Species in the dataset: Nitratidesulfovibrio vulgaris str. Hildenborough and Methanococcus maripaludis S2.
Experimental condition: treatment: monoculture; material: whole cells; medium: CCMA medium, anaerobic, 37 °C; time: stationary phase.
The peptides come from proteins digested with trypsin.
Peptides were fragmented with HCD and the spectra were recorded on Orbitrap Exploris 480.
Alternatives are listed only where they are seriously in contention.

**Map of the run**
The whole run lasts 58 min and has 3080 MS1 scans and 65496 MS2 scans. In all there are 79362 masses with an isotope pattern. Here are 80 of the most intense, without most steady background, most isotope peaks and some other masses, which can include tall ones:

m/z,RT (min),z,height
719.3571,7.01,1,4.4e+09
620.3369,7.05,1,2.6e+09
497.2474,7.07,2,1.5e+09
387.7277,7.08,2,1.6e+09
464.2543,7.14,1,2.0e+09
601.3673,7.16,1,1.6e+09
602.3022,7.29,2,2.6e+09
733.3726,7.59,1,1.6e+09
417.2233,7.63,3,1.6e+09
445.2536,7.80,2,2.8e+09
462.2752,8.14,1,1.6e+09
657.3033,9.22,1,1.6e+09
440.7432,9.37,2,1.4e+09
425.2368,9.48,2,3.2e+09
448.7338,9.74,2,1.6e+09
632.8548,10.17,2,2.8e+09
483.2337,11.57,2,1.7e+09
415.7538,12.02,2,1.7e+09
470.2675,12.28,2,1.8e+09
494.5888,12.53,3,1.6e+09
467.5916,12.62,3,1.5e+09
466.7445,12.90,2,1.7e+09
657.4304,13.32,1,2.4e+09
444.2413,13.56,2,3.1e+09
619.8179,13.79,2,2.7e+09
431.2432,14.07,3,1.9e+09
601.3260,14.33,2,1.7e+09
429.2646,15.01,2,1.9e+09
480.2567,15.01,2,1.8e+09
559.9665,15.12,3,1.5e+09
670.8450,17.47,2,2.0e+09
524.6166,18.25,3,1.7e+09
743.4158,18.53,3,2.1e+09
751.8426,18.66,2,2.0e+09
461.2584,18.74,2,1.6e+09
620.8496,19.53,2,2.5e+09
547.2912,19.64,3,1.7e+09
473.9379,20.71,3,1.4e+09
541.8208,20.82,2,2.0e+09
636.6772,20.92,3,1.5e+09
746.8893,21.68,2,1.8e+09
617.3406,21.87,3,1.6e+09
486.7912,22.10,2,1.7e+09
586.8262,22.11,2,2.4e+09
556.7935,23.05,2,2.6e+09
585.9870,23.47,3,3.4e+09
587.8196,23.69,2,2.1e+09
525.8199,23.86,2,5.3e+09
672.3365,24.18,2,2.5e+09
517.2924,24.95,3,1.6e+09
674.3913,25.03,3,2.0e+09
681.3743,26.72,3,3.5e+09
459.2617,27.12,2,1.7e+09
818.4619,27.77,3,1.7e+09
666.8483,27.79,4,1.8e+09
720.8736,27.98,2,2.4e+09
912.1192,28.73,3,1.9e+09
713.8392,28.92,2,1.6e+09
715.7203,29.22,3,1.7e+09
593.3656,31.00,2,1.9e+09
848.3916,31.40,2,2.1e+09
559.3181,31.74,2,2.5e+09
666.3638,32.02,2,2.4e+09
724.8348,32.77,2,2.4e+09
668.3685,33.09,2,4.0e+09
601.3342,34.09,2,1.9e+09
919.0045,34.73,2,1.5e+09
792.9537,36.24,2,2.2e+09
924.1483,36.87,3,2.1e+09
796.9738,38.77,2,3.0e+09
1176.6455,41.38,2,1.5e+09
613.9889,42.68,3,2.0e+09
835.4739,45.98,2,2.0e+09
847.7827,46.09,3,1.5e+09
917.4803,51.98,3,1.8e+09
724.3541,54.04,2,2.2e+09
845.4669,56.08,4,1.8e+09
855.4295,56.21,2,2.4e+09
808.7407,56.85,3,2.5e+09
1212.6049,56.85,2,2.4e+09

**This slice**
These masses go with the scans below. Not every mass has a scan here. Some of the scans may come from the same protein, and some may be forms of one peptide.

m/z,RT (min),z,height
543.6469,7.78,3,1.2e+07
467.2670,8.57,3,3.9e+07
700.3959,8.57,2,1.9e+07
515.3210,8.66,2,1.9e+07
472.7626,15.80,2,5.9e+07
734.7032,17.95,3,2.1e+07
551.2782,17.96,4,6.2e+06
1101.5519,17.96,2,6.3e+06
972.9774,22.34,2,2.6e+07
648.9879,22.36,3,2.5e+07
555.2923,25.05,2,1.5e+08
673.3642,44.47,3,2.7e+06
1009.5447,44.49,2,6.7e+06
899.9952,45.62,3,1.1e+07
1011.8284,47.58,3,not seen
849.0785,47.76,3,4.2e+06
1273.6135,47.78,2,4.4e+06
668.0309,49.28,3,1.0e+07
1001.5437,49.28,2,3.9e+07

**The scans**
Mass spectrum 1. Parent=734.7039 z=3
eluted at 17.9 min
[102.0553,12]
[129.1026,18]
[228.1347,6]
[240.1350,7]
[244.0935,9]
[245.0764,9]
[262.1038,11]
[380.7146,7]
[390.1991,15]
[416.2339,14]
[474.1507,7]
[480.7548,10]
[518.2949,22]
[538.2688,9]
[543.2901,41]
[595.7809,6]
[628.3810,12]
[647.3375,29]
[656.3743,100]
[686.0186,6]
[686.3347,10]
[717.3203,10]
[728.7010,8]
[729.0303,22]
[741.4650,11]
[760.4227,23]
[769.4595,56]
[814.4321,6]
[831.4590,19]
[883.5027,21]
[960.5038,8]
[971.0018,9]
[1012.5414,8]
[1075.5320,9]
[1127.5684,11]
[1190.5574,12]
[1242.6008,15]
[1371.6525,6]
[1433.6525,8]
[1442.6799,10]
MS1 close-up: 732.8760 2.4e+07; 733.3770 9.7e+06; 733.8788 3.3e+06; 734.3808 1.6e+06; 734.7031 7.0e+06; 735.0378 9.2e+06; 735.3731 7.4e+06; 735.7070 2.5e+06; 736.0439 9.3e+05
Sequence: TRDGIIINEDDEAIEKKNE
ID confidence: 99%
Annotated peaks: 262.1038: y2 | 390.1991: y3 | 518.2949: y4 | 647.3375: y5 | 760.4227: y6 | 380.7146: y6^2 | 831.4590: y7 | 416.2339: y7^2 | 960.5038: y8 | 480.7548: y8^2 | 1075.5320: y9 | 538.2688: y9^2 | 1190.5574: y10 | 595.7809: y10^2 | 1433.6525: y12 | 717.3203: y12^2 | 543.2901: b5 | 656.3743: b6 | 769.4595: b7 | 883.5027: b8 | 1012.5414: b9 | 1127.5684: b10 | 1242.6008: b11 | 1371.6525: b12 | 1442.6799: b13 | 971.0018: b17^2 | 244.0935: y2-H2O | 245.0764: y2-NH3 | 814.4321: y7-NH3 | 628.3810: a6 | 741.4650: a7 | 728.7010: p-H2O^3 | 729.0303: p-NH3^3 | 228.1347: int(IN) | 474.1507: int(NEDD) | 102.0553: immonium E

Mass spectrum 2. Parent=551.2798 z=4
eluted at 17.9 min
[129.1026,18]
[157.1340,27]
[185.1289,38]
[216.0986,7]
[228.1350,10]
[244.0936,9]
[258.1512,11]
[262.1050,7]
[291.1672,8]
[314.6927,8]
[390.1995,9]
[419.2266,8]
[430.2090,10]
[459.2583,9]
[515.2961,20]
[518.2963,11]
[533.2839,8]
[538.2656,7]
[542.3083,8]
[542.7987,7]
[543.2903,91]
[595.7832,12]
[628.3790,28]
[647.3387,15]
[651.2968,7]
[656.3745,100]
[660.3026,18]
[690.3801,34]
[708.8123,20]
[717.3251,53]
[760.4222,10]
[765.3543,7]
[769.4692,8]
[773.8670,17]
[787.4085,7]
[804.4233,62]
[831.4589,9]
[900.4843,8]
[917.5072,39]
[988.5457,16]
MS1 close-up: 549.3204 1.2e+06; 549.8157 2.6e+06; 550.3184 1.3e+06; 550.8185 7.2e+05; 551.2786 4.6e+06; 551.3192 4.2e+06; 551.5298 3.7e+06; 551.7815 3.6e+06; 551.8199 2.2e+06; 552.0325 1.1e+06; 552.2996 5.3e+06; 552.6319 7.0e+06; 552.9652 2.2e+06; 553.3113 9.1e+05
The same neutral mass as scan 1, in a different charge state and at about the same time. Recurring here: that scan's y3, y4, y5, y6, y7, y9^2, y10^2 and y12^2.
Sequence: TRDGIIINEDDEAIEKKNE
ID confidence: 99%
Annotated peaks: 262.1050: y2 | 390.1995: y3 | 518.2963: y4 | 647.3387: y5 | 760.4222: y6 | 831.4589: y7 | 538.2656: y9^2 | 595.7832: y10^2 | 660.3026: y11^2 | 717.3251: y12^2 | 773.8670: y13^2 | 430.2090: b4 | 543.2903: b5 | 656.3745: b6 | 244.0936: y2-H2O | 651.2968: y11-H2O^2 | 708.8123: y12-NH3^2 | 765.3543: y13-NH3^2 | 515.2961: a5 | 628.3790: a6 | 228.1350: int(IN)
Apparently also in the isolation window: LALNGTIQGSK/2 at m/z 551.32, with 185.1289: b2 | 291.1672: y3 | 419.2266: y4 | 690.3801: y7 | 804.4233: y8 | 917.5072: y9 | 988.5457: y10

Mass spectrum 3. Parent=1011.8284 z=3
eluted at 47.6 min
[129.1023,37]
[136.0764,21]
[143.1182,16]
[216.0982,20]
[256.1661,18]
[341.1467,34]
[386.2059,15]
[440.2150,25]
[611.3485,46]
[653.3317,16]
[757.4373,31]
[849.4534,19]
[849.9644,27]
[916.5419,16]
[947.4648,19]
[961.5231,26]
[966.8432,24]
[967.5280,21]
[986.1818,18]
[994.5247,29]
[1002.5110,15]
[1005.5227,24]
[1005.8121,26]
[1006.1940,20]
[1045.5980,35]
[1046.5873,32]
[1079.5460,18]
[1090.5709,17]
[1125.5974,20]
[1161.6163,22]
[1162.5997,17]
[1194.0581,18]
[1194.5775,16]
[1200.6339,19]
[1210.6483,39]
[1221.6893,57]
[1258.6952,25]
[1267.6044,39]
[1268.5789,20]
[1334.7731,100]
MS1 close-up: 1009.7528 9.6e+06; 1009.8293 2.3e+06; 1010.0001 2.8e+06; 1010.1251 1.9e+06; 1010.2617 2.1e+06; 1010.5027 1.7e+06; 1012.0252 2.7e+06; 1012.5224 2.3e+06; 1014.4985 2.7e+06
Sequence: AVTNIFNDAEM[+15.9949]EISENIYTGVSKDISR with an M+1 precursor
ID confidence: 60%
Alternative assignments: anything else (prob. 40%)
Annotated peaks: 1125.5974: y10 | 1194.0581: y21^2 | 1267.6044: y22^2 | 386.2059: b4 | 143.1182: a2 | 1005.8121: p-NH3^3 | 136.0764: immonium Y

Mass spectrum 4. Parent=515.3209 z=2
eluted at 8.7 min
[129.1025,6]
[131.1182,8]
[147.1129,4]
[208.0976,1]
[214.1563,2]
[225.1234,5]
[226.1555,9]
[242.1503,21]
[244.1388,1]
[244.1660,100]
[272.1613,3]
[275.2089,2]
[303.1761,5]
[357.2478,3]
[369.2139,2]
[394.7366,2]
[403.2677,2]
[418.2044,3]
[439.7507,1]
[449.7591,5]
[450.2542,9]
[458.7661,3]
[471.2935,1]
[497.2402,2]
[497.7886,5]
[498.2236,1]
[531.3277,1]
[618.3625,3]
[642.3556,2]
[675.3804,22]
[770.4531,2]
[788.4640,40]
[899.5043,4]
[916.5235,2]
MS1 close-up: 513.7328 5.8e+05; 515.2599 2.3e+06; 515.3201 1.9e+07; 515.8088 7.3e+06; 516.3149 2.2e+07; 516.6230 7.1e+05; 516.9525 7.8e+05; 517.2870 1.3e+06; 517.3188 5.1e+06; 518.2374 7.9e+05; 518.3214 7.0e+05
Sequence: unknown
Seems to contain ions of: LQIGSQGAKK/2 at m/z 515.31, with 147.1129: y1 | 242.1503: b2 | 275.2089: y2 | 403.2677: y4 | 531.3277: y5 | 675.3804: y7 | 788.4640: y8 | 916.5235: y9

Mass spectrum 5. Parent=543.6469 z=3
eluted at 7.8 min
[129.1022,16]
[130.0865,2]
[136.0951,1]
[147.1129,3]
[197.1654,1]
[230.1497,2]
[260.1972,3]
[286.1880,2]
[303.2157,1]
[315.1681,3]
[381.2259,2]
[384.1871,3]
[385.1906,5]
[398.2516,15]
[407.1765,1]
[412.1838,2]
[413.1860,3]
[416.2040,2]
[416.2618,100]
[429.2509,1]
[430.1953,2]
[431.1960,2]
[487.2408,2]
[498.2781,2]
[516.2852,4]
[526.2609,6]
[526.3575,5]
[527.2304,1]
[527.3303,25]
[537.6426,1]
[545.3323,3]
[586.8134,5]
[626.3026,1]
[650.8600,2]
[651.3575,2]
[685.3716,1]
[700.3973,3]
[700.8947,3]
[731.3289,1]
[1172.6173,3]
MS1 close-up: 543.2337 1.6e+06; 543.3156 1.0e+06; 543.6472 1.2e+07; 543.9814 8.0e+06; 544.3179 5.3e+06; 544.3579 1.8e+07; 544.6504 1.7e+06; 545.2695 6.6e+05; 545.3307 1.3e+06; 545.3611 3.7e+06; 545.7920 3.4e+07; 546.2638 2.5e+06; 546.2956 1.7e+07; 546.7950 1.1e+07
Sequence: TKVKPTEDENKVLK
ID confidence: 90%
Annotated peaks: 147.1129: y1 | 260.1972: y2 | 1172.6173: y10 | 586.8134: y10^2 | 650.8600: y11^2 | 700.3973: y12^2 | 230.1497: b2 | 685.3716: b12^2 | 129.1022: y1-H2O | 130.0865: y1-NH3 | 537.6426: p-H2O^3 | 651.3575: y11^2 isotope | 700.8947: y12^2 isotope

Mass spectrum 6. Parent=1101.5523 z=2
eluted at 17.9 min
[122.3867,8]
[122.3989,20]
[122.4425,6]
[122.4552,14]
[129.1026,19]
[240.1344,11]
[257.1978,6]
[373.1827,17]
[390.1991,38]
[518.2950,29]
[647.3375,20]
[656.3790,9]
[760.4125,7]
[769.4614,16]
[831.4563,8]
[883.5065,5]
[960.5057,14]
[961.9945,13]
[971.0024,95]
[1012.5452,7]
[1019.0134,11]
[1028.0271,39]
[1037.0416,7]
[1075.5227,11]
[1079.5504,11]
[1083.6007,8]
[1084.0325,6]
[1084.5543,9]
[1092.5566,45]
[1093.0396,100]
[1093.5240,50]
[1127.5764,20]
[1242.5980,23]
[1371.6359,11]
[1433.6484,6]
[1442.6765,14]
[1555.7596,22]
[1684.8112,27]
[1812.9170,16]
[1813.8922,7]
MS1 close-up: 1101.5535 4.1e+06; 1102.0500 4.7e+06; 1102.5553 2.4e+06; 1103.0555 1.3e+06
The same neutral mass as scan 2, at another charge and at about the same time. Shared peaks include that scan's b6, y3, y4, y5, y6 and y7.
Sequence: TRDGIIINEDDEAIEKKNE
ID confidence: 99%
Annotated peaks: 390.1991: y3 | 518.2950: y4 | 647.3375: y5 | 760.4125: y6 | 831.4563: y7 | 960.5057: y8 | 1075.5227: y9 | 1433.6484: y12 | 373.1827: b3 | 656.3790: b6 | 769.4614: b7 | 883.5065: b8 | 1012.5452: b9 | 1127.5764: b10 | 1242.5980: b11 | 1371.6359: b12 | 1442.6765: b13 | 1555.7596: b14 | 1684.8112: b15 | 1812.9170: b16 | 971.0024: b17^2 | 1028.0271: b18^2 | 961.9945: b17-H2O^2 | 1019.0134: b18-H2O^2 | 1092.5566: p-H2O^2 | 1093.0396: p-NH3^2 | 257.1978: int(KK)

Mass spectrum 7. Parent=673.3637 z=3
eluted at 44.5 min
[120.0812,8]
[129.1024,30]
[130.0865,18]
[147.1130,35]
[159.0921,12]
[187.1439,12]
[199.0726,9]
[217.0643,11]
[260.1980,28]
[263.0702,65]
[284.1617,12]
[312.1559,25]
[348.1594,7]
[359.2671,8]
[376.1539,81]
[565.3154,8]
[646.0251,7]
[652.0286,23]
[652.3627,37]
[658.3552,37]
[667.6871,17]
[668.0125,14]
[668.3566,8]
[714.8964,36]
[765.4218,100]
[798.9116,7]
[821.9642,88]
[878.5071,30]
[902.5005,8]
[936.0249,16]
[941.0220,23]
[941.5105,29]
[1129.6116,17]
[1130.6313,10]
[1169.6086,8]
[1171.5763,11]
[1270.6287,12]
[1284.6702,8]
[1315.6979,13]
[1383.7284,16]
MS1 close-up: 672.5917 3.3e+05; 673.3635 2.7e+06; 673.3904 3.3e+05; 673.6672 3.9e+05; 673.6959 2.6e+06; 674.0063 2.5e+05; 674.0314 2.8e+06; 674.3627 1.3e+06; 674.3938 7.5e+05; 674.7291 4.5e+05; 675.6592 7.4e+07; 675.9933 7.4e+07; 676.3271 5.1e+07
Sequence: M[+15.9949]DLLTLWNLEREEVLK
ID confidence: 99%
Annotated peaks: 147.1130: y1 | 260.1980: y2 | 359.2671: y3 | 902.5005: y7 | 565.3154: y9^2 | 1315.6979: y10 | 658.3552: y10^2 | 714.8964: y11^2 | 765.4218: y12^2 | 821.9642: y13^2 | 878.5071: y14^2 | 936.0249: y15^2 | 263.0702: b2 | 376.1539: b3 | 129.1024: y1-H2O | 130.0865: y1-NH3 | 199.0726: b2-CH4SO | 312.1559: b3-CH4SO | 348.1594: a3 | 652.0286: p-CH4SO^3 | 667.6871: p-NH3^3 | 159.0921: immonium W | 652.3627: p-CH4SO^3 isotope

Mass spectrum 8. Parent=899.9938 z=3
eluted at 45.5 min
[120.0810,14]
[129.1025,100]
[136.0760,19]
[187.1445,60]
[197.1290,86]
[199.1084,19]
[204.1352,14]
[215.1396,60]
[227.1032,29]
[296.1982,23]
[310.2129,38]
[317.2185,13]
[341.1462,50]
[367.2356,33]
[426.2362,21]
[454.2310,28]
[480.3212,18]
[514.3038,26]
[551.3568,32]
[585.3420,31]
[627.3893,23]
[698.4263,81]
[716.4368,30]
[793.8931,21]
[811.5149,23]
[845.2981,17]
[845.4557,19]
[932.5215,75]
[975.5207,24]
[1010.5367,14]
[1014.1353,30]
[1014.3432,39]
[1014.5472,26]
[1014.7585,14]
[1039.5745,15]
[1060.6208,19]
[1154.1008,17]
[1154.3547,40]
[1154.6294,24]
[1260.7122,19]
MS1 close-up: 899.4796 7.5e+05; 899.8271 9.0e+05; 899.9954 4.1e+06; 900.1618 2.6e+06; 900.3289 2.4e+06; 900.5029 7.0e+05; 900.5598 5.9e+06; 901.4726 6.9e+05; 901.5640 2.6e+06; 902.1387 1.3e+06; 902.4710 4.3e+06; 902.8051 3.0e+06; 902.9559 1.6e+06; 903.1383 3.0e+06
Sequence: unassigned

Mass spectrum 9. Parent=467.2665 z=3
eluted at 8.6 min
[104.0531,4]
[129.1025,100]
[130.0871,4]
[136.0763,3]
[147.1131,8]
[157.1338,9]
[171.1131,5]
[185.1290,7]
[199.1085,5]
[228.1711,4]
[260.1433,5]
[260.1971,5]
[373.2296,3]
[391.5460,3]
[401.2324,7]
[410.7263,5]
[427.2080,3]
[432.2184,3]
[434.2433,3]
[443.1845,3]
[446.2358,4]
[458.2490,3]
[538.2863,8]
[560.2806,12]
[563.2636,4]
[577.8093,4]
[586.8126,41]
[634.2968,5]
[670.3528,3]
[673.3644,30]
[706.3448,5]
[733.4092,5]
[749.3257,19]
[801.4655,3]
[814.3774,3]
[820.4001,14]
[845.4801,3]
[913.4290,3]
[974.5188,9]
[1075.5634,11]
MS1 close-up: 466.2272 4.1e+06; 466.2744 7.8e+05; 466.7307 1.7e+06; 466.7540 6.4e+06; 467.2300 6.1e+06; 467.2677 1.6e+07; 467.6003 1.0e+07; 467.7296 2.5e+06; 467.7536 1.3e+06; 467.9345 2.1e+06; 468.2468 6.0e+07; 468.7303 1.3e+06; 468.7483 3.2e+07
Compared with scan 5, this peptide measures about 229.14 Da lighter. Shared peaks include scan 5's y1, y2 and y10^2.
Sequence: VKPTEDENKVLK
ID confidence: 99%
Annotated peaks: 147.1131: y1 | 260.1971: y2 | 845.4801: y7 | 974.5188: y8 | 1075.5634: y9 | 538.2863: y9^2 | 586.8126: y10^2 | 391.5460: y10^3 | 434.2433: y11^3 | 228.1711: b2 | 913.4290: b8 | 129.1025: y1-H2O | 130.0871: y1-NH3 | 577.8093: y10-H2O^2
Apparently also in the isolation window: IADAMNNGK/2 at m/z 467.23, with 185.1290: b2 | 432.2184: y4 | 563.2636: y5 | 634.2968: y6 | 749.3257: y7

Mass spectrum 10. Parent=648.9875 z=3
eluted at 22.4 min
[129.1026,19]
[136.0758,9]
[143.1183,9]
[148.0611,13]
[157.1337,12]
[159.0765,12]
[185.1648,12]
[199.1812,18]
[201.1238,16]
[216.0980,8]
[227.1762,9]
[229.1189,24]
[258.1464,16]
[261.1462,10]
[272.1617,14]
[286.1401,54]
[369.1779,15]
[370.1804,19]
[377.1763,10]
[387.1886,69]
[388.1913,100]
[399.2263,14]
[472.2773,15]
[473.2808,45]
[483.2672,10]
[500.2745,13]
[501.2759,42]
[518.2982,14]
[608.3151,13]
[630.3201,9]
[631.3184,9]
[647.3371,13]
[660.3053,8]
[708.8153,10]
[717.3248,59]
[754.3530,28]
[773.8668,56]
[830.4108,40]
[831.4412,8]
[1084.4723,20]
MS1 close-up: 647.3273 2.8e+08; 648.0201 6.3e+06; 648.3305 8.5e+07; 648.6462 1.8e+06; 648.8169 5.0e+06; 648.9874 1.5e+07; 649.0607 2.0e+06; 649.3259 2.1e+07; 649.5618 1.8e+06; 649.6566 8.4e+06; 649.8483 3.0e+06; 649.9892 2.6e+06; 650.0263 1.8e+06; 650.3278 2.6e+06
Relative to scan 1, the neutral mass is about 257.15 Da lighter. Shared peaks include that scan's y4, y5 and y12^2. Shifted by that mass: scan 1's b5 to 286.1401 (b3 here), b6 to 399.2263 (b4 here).
Sequence: DGIIINEDDEAIEKKNE
ID confidence: 55%
Alternative assignments: DGIIINEDEEAVEKKNE (prob. 45%)
Annotated peaks (top candidate): 148.0611: y1 | 518.2982: y4 | 647.3371: y5 | 660.3053: y11^2 | 717.3248: y12^2 | 773.8668: y13^2 | 830.4108: y14^2 | 286.1401: b3 | 399.2263: b4 | 708.8153: y12-NH3^2 | 258.1464: a3 | 199.1812: int(II-CO) | 227.1762: int(II)

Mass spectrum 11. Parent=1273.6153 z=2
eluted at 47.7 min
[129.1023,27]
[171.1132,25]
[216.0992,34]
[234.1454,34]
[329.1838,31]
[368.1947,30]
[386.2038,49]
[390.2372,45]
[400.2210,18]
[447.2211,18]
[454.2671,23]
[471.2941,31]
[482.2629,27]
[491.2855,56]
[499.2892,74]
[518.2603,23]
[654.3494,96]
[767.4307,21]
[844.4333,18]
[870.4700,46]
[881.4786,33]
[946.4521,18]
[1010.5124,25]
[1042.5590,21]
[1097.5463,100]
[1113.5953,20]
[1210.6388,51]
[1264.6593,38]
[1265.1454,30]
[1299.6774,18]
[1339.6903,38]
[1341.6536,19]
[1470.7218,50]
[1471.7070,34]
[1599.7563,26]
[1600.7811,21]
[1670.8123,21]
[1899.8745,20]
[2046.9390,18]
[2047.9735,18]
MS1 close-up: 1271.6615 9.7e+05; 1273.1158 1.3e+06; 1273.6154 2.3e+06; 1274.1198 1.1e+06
Sequence: AVTNIFNDAEMEISENIYTGVSK with an M+1 precursor
ID confidence: 99%
Annotated peaks: 234.1454: y2 | 390.2372: y4 | 491.2855: y5 | 654.3494: y6 | 767.4307: y7 | 881.4786: y8 | 1010.5124: y9 | 1097.5463: y10 | 1210.6388: y11 | 1339.6903: y12 | 1470.7218: y13 | 1599.7563: y14 | 1670.8123: y15 | 1899.8745: y17 | 2046.9390: y18 | 171.1132: b2 | 386.2038: b4 | 499.2892: b5 | 946.4521: b9 | 129.1023: y1-H2O | 368.1947: b4-H2O | 482.2629: b5-NH3 | 471.2941: a5 | 216.0992: int(TN) | 329.1838: int(TNI)

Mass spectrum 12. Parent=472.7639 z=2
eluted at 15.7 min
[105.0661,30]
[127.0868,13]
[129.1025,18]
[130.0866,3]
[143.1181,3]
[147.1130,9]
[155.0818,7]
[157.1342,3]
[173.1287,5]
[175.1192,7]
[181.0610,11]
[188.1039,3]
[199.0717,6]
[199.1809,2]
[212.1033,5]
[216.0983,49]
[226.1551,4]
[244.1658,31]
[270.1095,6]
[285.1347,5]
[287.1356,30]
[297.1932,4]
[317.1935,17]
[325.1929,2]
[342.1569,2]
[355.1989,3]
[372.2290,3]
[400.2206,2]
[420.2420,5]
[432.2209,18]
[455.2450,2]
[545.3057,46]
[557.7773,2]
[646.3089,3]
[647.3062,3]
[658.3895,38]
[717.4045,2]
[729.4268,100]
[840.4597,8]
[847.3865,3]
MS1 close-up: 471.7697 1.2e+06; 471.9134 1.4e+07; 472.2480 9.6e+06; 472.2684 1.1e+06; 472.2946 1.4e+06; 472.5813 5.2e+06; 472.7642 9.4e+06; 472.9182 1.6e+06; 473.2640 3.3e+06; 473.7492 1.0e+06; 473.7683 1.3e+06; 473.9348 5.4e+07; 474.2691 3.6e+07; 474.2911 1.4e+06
Sequence: SQAILDAAR
ID confidence: 99%
Annotated peaks: 175.1192: y1 | 317.1935: y3 | 432.2209: y4 | 545.3057: y5 | 658.3895: y6 | 729.4268: y7 | 216.0983: b2 | 287.1356: b3 | 400.2206: b4 | 840.4597: y8-NH3 | 420.2420: y8-H2O^2 | 199.0717: b2-NH3 | 270.1095: b3-NH3 | 188.1039: a2

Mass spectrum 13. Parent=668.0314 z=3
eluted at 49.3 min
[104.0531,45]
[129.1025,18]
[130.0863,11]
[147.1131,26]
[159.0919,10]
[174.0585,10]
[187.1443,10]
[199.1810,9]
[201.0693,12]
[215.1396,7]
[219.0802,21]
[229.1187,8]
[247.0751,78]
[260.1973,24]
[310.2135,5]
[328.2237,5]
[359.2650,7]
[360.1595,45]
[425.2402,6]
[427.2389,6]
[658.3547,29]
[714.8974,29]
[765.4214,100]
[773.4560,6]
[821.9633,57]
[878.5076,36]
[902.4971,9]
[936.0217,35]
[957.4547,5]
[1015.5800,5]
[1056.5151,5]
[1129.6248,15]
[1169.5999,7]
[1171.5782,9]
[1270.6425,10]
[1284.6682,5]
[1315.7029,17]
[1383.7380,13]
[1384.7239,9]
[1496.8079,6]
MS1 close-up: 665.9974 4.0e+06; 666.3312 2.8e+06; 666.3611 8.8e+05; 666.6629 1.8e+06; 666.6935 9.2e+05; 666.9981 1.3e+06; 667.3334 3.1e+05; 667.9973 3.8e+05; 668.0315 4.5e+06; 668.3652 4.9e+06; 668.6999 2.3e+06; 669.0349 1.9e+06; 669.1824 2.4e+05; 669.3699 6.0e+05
Relative to scan 7, the neutral mass is about 16.00 Da lighter. Recurring here: scan 7's y7, y10, y10^2, y11^2, y12^2, y13^2, y14^2 and y15^2. Shifted by that mass: that scan's b2 to 247.0751, b3 to 360.1595.
Sequence: MDLLTLWNLEREEVLK
ID confidence: 99%
Annotated peaks: 147.1131: y1 | 260.1973: y2 | 359.2650: y3 | 773.4560: y6 | 902.4971: y7 | 1015.5800: y8 | 1129.6248: y9 | 1315.7029: y10 | 658.3547: y10^2 | 714.8974: y11^2 | 765.4214: y12^2 | 821.9633: y13^2 | 878.5076: y14^2 | 936.0217: y15^2 | 247.0751: b2 | 360.1595: b3 | 129.1025: y1-H2O | 130.0863: y1-NH3 | 219.0802: a2 | 187.1443: int(LT-CO) | 215.1396: int(LT) | 229.1187: int(DL) | 310.2135: int(LLT-H2O) | 328.2237: int(LLT) | 104.0531: immonium M | 159.0919: immonium W

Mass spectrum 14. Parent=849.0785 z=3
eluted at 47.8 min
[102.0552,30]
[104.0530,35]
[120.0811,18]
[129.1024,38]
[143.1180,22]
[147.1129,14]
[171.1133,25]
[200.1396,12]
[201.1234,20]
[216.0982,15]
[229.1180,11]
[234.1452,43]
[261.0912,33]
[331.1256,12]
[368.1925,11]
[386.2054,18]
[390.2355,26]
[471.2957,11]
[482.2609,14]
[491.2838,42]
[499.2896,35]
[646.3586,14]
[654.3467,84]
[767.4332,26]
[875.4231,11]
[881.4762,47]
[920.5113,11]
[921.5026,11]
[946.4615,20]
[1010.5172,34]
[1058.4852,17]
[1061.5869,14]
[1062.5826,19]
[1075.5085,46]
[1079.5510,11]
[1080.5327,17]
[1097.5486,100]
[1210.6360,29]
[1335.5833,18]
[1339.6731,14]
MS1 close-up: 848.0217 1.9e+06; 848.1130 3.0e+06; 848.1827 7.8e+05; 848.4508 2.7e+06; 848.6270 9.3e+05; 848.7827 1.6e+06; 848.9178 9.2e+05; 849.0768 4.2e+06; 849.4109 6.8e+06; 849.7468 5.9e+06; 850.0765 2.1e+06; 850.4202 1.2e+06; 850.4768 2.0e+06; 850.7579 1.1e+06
Sequence: AVTNIFNDAEMEISENIYTGVSK
ID confidence: 99%
Annotated peaks: 147.1129: y1 | 234.1452: y2 | 390.2355: y4 | 491.2838: y5 | 654.3467: y6 | 767.4332: y7 | 881.4762: y8 | 1010.5172: y9 | 1097.5486: y10 | 1210.6360: y11 | 1339.6731: y12 | 171.1133: b2 | 386.2054: b4 | 499.2896: b5 | 646.3586: b6 | 875.4231: b8 | 946.4615: b9 | 1075.5085: b10 | 1335.5833: b12 | 129.1024: y1-H2O | 1079.5510: y10-H2O | 368.1925: b4-H2O | 482.2609: b5-NH3 | 1058.4852: b10-NH3 | 143.1180: a2 | 471.2957: a5 | 201.1234: int(VT) | 216.0982: int(TN) | 261.0912: int(EM) | 331.1256: int(SEN) | 102.0552: immonium E | 104.0530: immonium M | 120.0811: immonium F

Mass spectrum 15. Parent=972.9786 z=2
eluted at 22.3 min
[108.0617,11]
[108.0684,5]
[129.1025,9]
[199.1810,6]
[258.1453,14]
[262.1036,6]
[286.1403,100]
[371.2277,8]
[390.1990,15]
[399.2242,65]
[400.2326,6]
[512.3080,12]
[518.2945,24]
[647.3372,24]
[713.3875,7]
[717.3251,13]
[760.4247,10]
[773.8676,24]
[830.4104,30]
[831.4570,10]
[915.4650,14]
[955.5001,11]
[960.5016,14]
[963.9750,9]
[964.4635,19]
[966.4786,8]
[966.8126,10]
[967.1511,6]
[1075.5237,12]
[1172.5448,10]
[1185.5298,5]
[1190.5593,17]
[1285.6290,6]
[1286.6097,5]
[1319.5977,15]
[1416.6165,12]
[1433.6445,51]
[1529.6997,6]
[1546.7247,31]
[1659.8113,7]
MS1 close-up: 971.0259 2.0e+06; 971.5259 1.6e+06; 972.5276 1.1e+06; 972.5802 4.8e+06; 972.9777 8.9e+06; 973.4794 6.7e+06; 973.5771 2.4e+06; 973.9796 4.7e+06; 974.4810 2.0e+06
Against scan 1, the neutral mass is about 257.15 Da lighter. Recurring here: scan 1's y5, y6, y7, y8, y9, y10, y12 and y12^2. Shifted by that mass: scan 1's b5 to 286.1403 (b3 here), b6 to 399.2242 (b4 here), b7 to 512.3080 (b5 here), b13 to 1185.5298 (b11 here).
Sequence: DGIIINEDDEAIEKKNE
ID confidence: 99%
Annotated peaks: 262.1036: y2 | 390.1990: y3 | 518.2945: y4 | 647.3372: y5 | 760.4247: y6 | 831.4570: y7 | 960.5016: y8 | 1075.5237: y9 | 1190.5593: y10 | 1319.5977: y11 | 1433.6445: y12 | 717.3251: y12^2 | 1546.7247: y13 | 773.8676: y13^2 | 1659.8113: y14 | 830.4104: y14^2 | 915.4650: y16^2 | 286.1403: b3 | 399.2242: b4 | 512.3080: b5 | 1185.5298: b11 | 1172.5448: y10-H2O | 1416.6165: y12-NH3 | 1529.6997: y13-NH3 | 258.1453: a3 | 371.2277: a4 | 963.9750: p-H2O^2 | 964.4635: p-NH3^2

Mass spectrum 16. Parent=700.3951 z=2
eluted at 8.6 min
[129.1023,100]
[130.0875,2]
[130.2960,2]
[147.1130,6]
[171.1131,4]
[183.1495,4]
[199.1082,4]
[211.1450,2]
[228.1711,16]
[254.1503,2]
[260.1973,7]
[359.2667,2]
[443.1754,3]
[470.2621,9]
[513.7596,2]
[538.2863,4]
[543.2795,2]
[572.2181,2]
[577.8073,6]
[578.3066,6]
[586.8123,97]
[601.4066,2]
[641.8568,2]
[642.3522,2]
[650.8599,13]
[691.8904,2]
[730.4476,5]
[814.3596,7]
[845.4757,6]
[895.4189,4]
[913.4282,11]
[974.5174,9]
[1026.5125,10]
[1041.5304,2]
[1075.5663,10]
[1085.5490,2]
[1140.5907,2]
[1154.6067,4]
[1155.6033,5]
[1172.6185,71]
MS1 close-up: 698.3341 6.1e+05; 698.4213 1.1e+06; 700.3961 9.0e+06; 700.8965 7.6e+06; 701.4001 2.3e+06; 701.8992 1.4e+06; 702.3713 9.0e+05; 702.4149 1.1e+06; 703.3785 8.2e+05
The same neutral mass as scan 9, at another charge and at about the same time. The peaks in common include scan 9's b8, y1, y2, y7, y8, y9, y9^2 and y10^2.
Sequence: VKPTEDENKVLK
ID confidence: 99%
Annotated peaks: 147.1130: y1 | 260.1973: y2 | 359.2667: y3 | 601.4066: y5 | 730.4476: y6 | 845.4757: y7 | 974.5174: y8 | 1075.5663: y9 | 538.2863: y9^2 | 1172.6185: y10 | 586.8123: y10^2 | 650.8599: y11^2 | 228.1711: b2 | 913.4282: b8 | 1041.5304: b9 | 1140.5907: b10 | 129.1023: y1-H2O | 130.0875: y1-NH3 | 1154.6067: y10-H2O | 577.8073: y10-H2O^2 | 641.8568: y11-H2O^2 | 642.3522: y11-NH3^2 | 211.1450: b2-NH3 | 895.4189: b8-H2O | 171.1131: int(PT-CO) | 199.1082: int(PT) | 443.1754: int(PTED) | 572.2181: int(PTEDE) | 578.3066: y10-H2O^2 isotope | 1155.6033: y10-H2O isotope

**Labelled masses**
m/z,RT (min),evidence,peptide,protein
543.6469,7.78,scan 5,TKVKPTEDENKVLK,UPF0201 protein MMP1071 (Q6LYC0)
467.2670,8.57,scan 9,VKPTEDENKVLK,UPF0201 protein MMP1071 (Q6LYC0)
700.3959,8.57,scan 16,VKPTEDENKVLK,UPF0201 protein MMP1071 (Q6LYC0)
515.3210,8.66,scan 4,unlabelled,-
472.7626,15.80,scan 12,SQAILDAAR,UPF0201 protein MMP1071 (Q6LYC0)
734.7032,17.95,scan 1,TRDGIIINEDDEAIEKKNE,UPF0201 protein MMP1071 (Q6LYC0)
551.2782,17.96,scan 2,TRDGIIINEDDEAIEKKNE,UPF0201 protein MMP1071 (Q6LYC0)
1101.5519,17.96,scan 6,TRDGIIINEDDEAIEKKNE,UPF0201 protein MMP1071 (Q6LYC0)
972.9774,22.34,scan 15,DGIIINEDDEAIEKKNE,UPF0201 protein MMP1071 (Q6LYC0)
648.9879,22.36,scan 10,DGIIINEDDEAIEKKNE (uncertain),"UPF0201 protein MMP1071 (Q6LYC0), if the peptide is right"
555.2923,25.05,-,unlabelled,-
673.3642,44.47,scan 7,M[+15.9949]DLLTLWNLEREEVLK,argF
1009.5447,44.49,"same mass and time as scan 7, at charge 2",M[+15.9949]DLLTLWNLEREEVLK,argF
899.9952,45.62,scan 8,unlabelled,-
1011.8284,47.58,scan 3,AVTNIFNDAEM[+15.9949]EISENIYTGVSKDISR with an M+1 precursor (uncertain),"UPF0201 protein MMP1071 (Q6LYC0), if the peptide is right"
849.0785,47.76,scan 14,AVTNIFNDAEMEISENIYTGVSK,UPF0201 protein MMP1071 (Q6LYC0)
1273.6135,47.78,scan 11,AVTNIFNDAEMEISENIYTGVSK with an M+1 precursor,UPF0201 protein MMP1071 (Q6LYC0)
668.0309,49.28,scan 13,MDLLTLWNLEREEVLK,argF
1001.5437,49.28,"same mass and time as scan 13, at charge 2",MDLLTLWNLEREEVLK,argF

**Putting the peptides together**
- Scans 1, 2, 5, 6, 9, 11, 12, 14, 15 and 16: 6 peptides of UPF0201 protein MMP1071 (MMP1071, Q6LYC0). These scans cover residues 7-43, 54-62 and 121-139 of its 139 residues. Scans 3 and 10 may belong here too.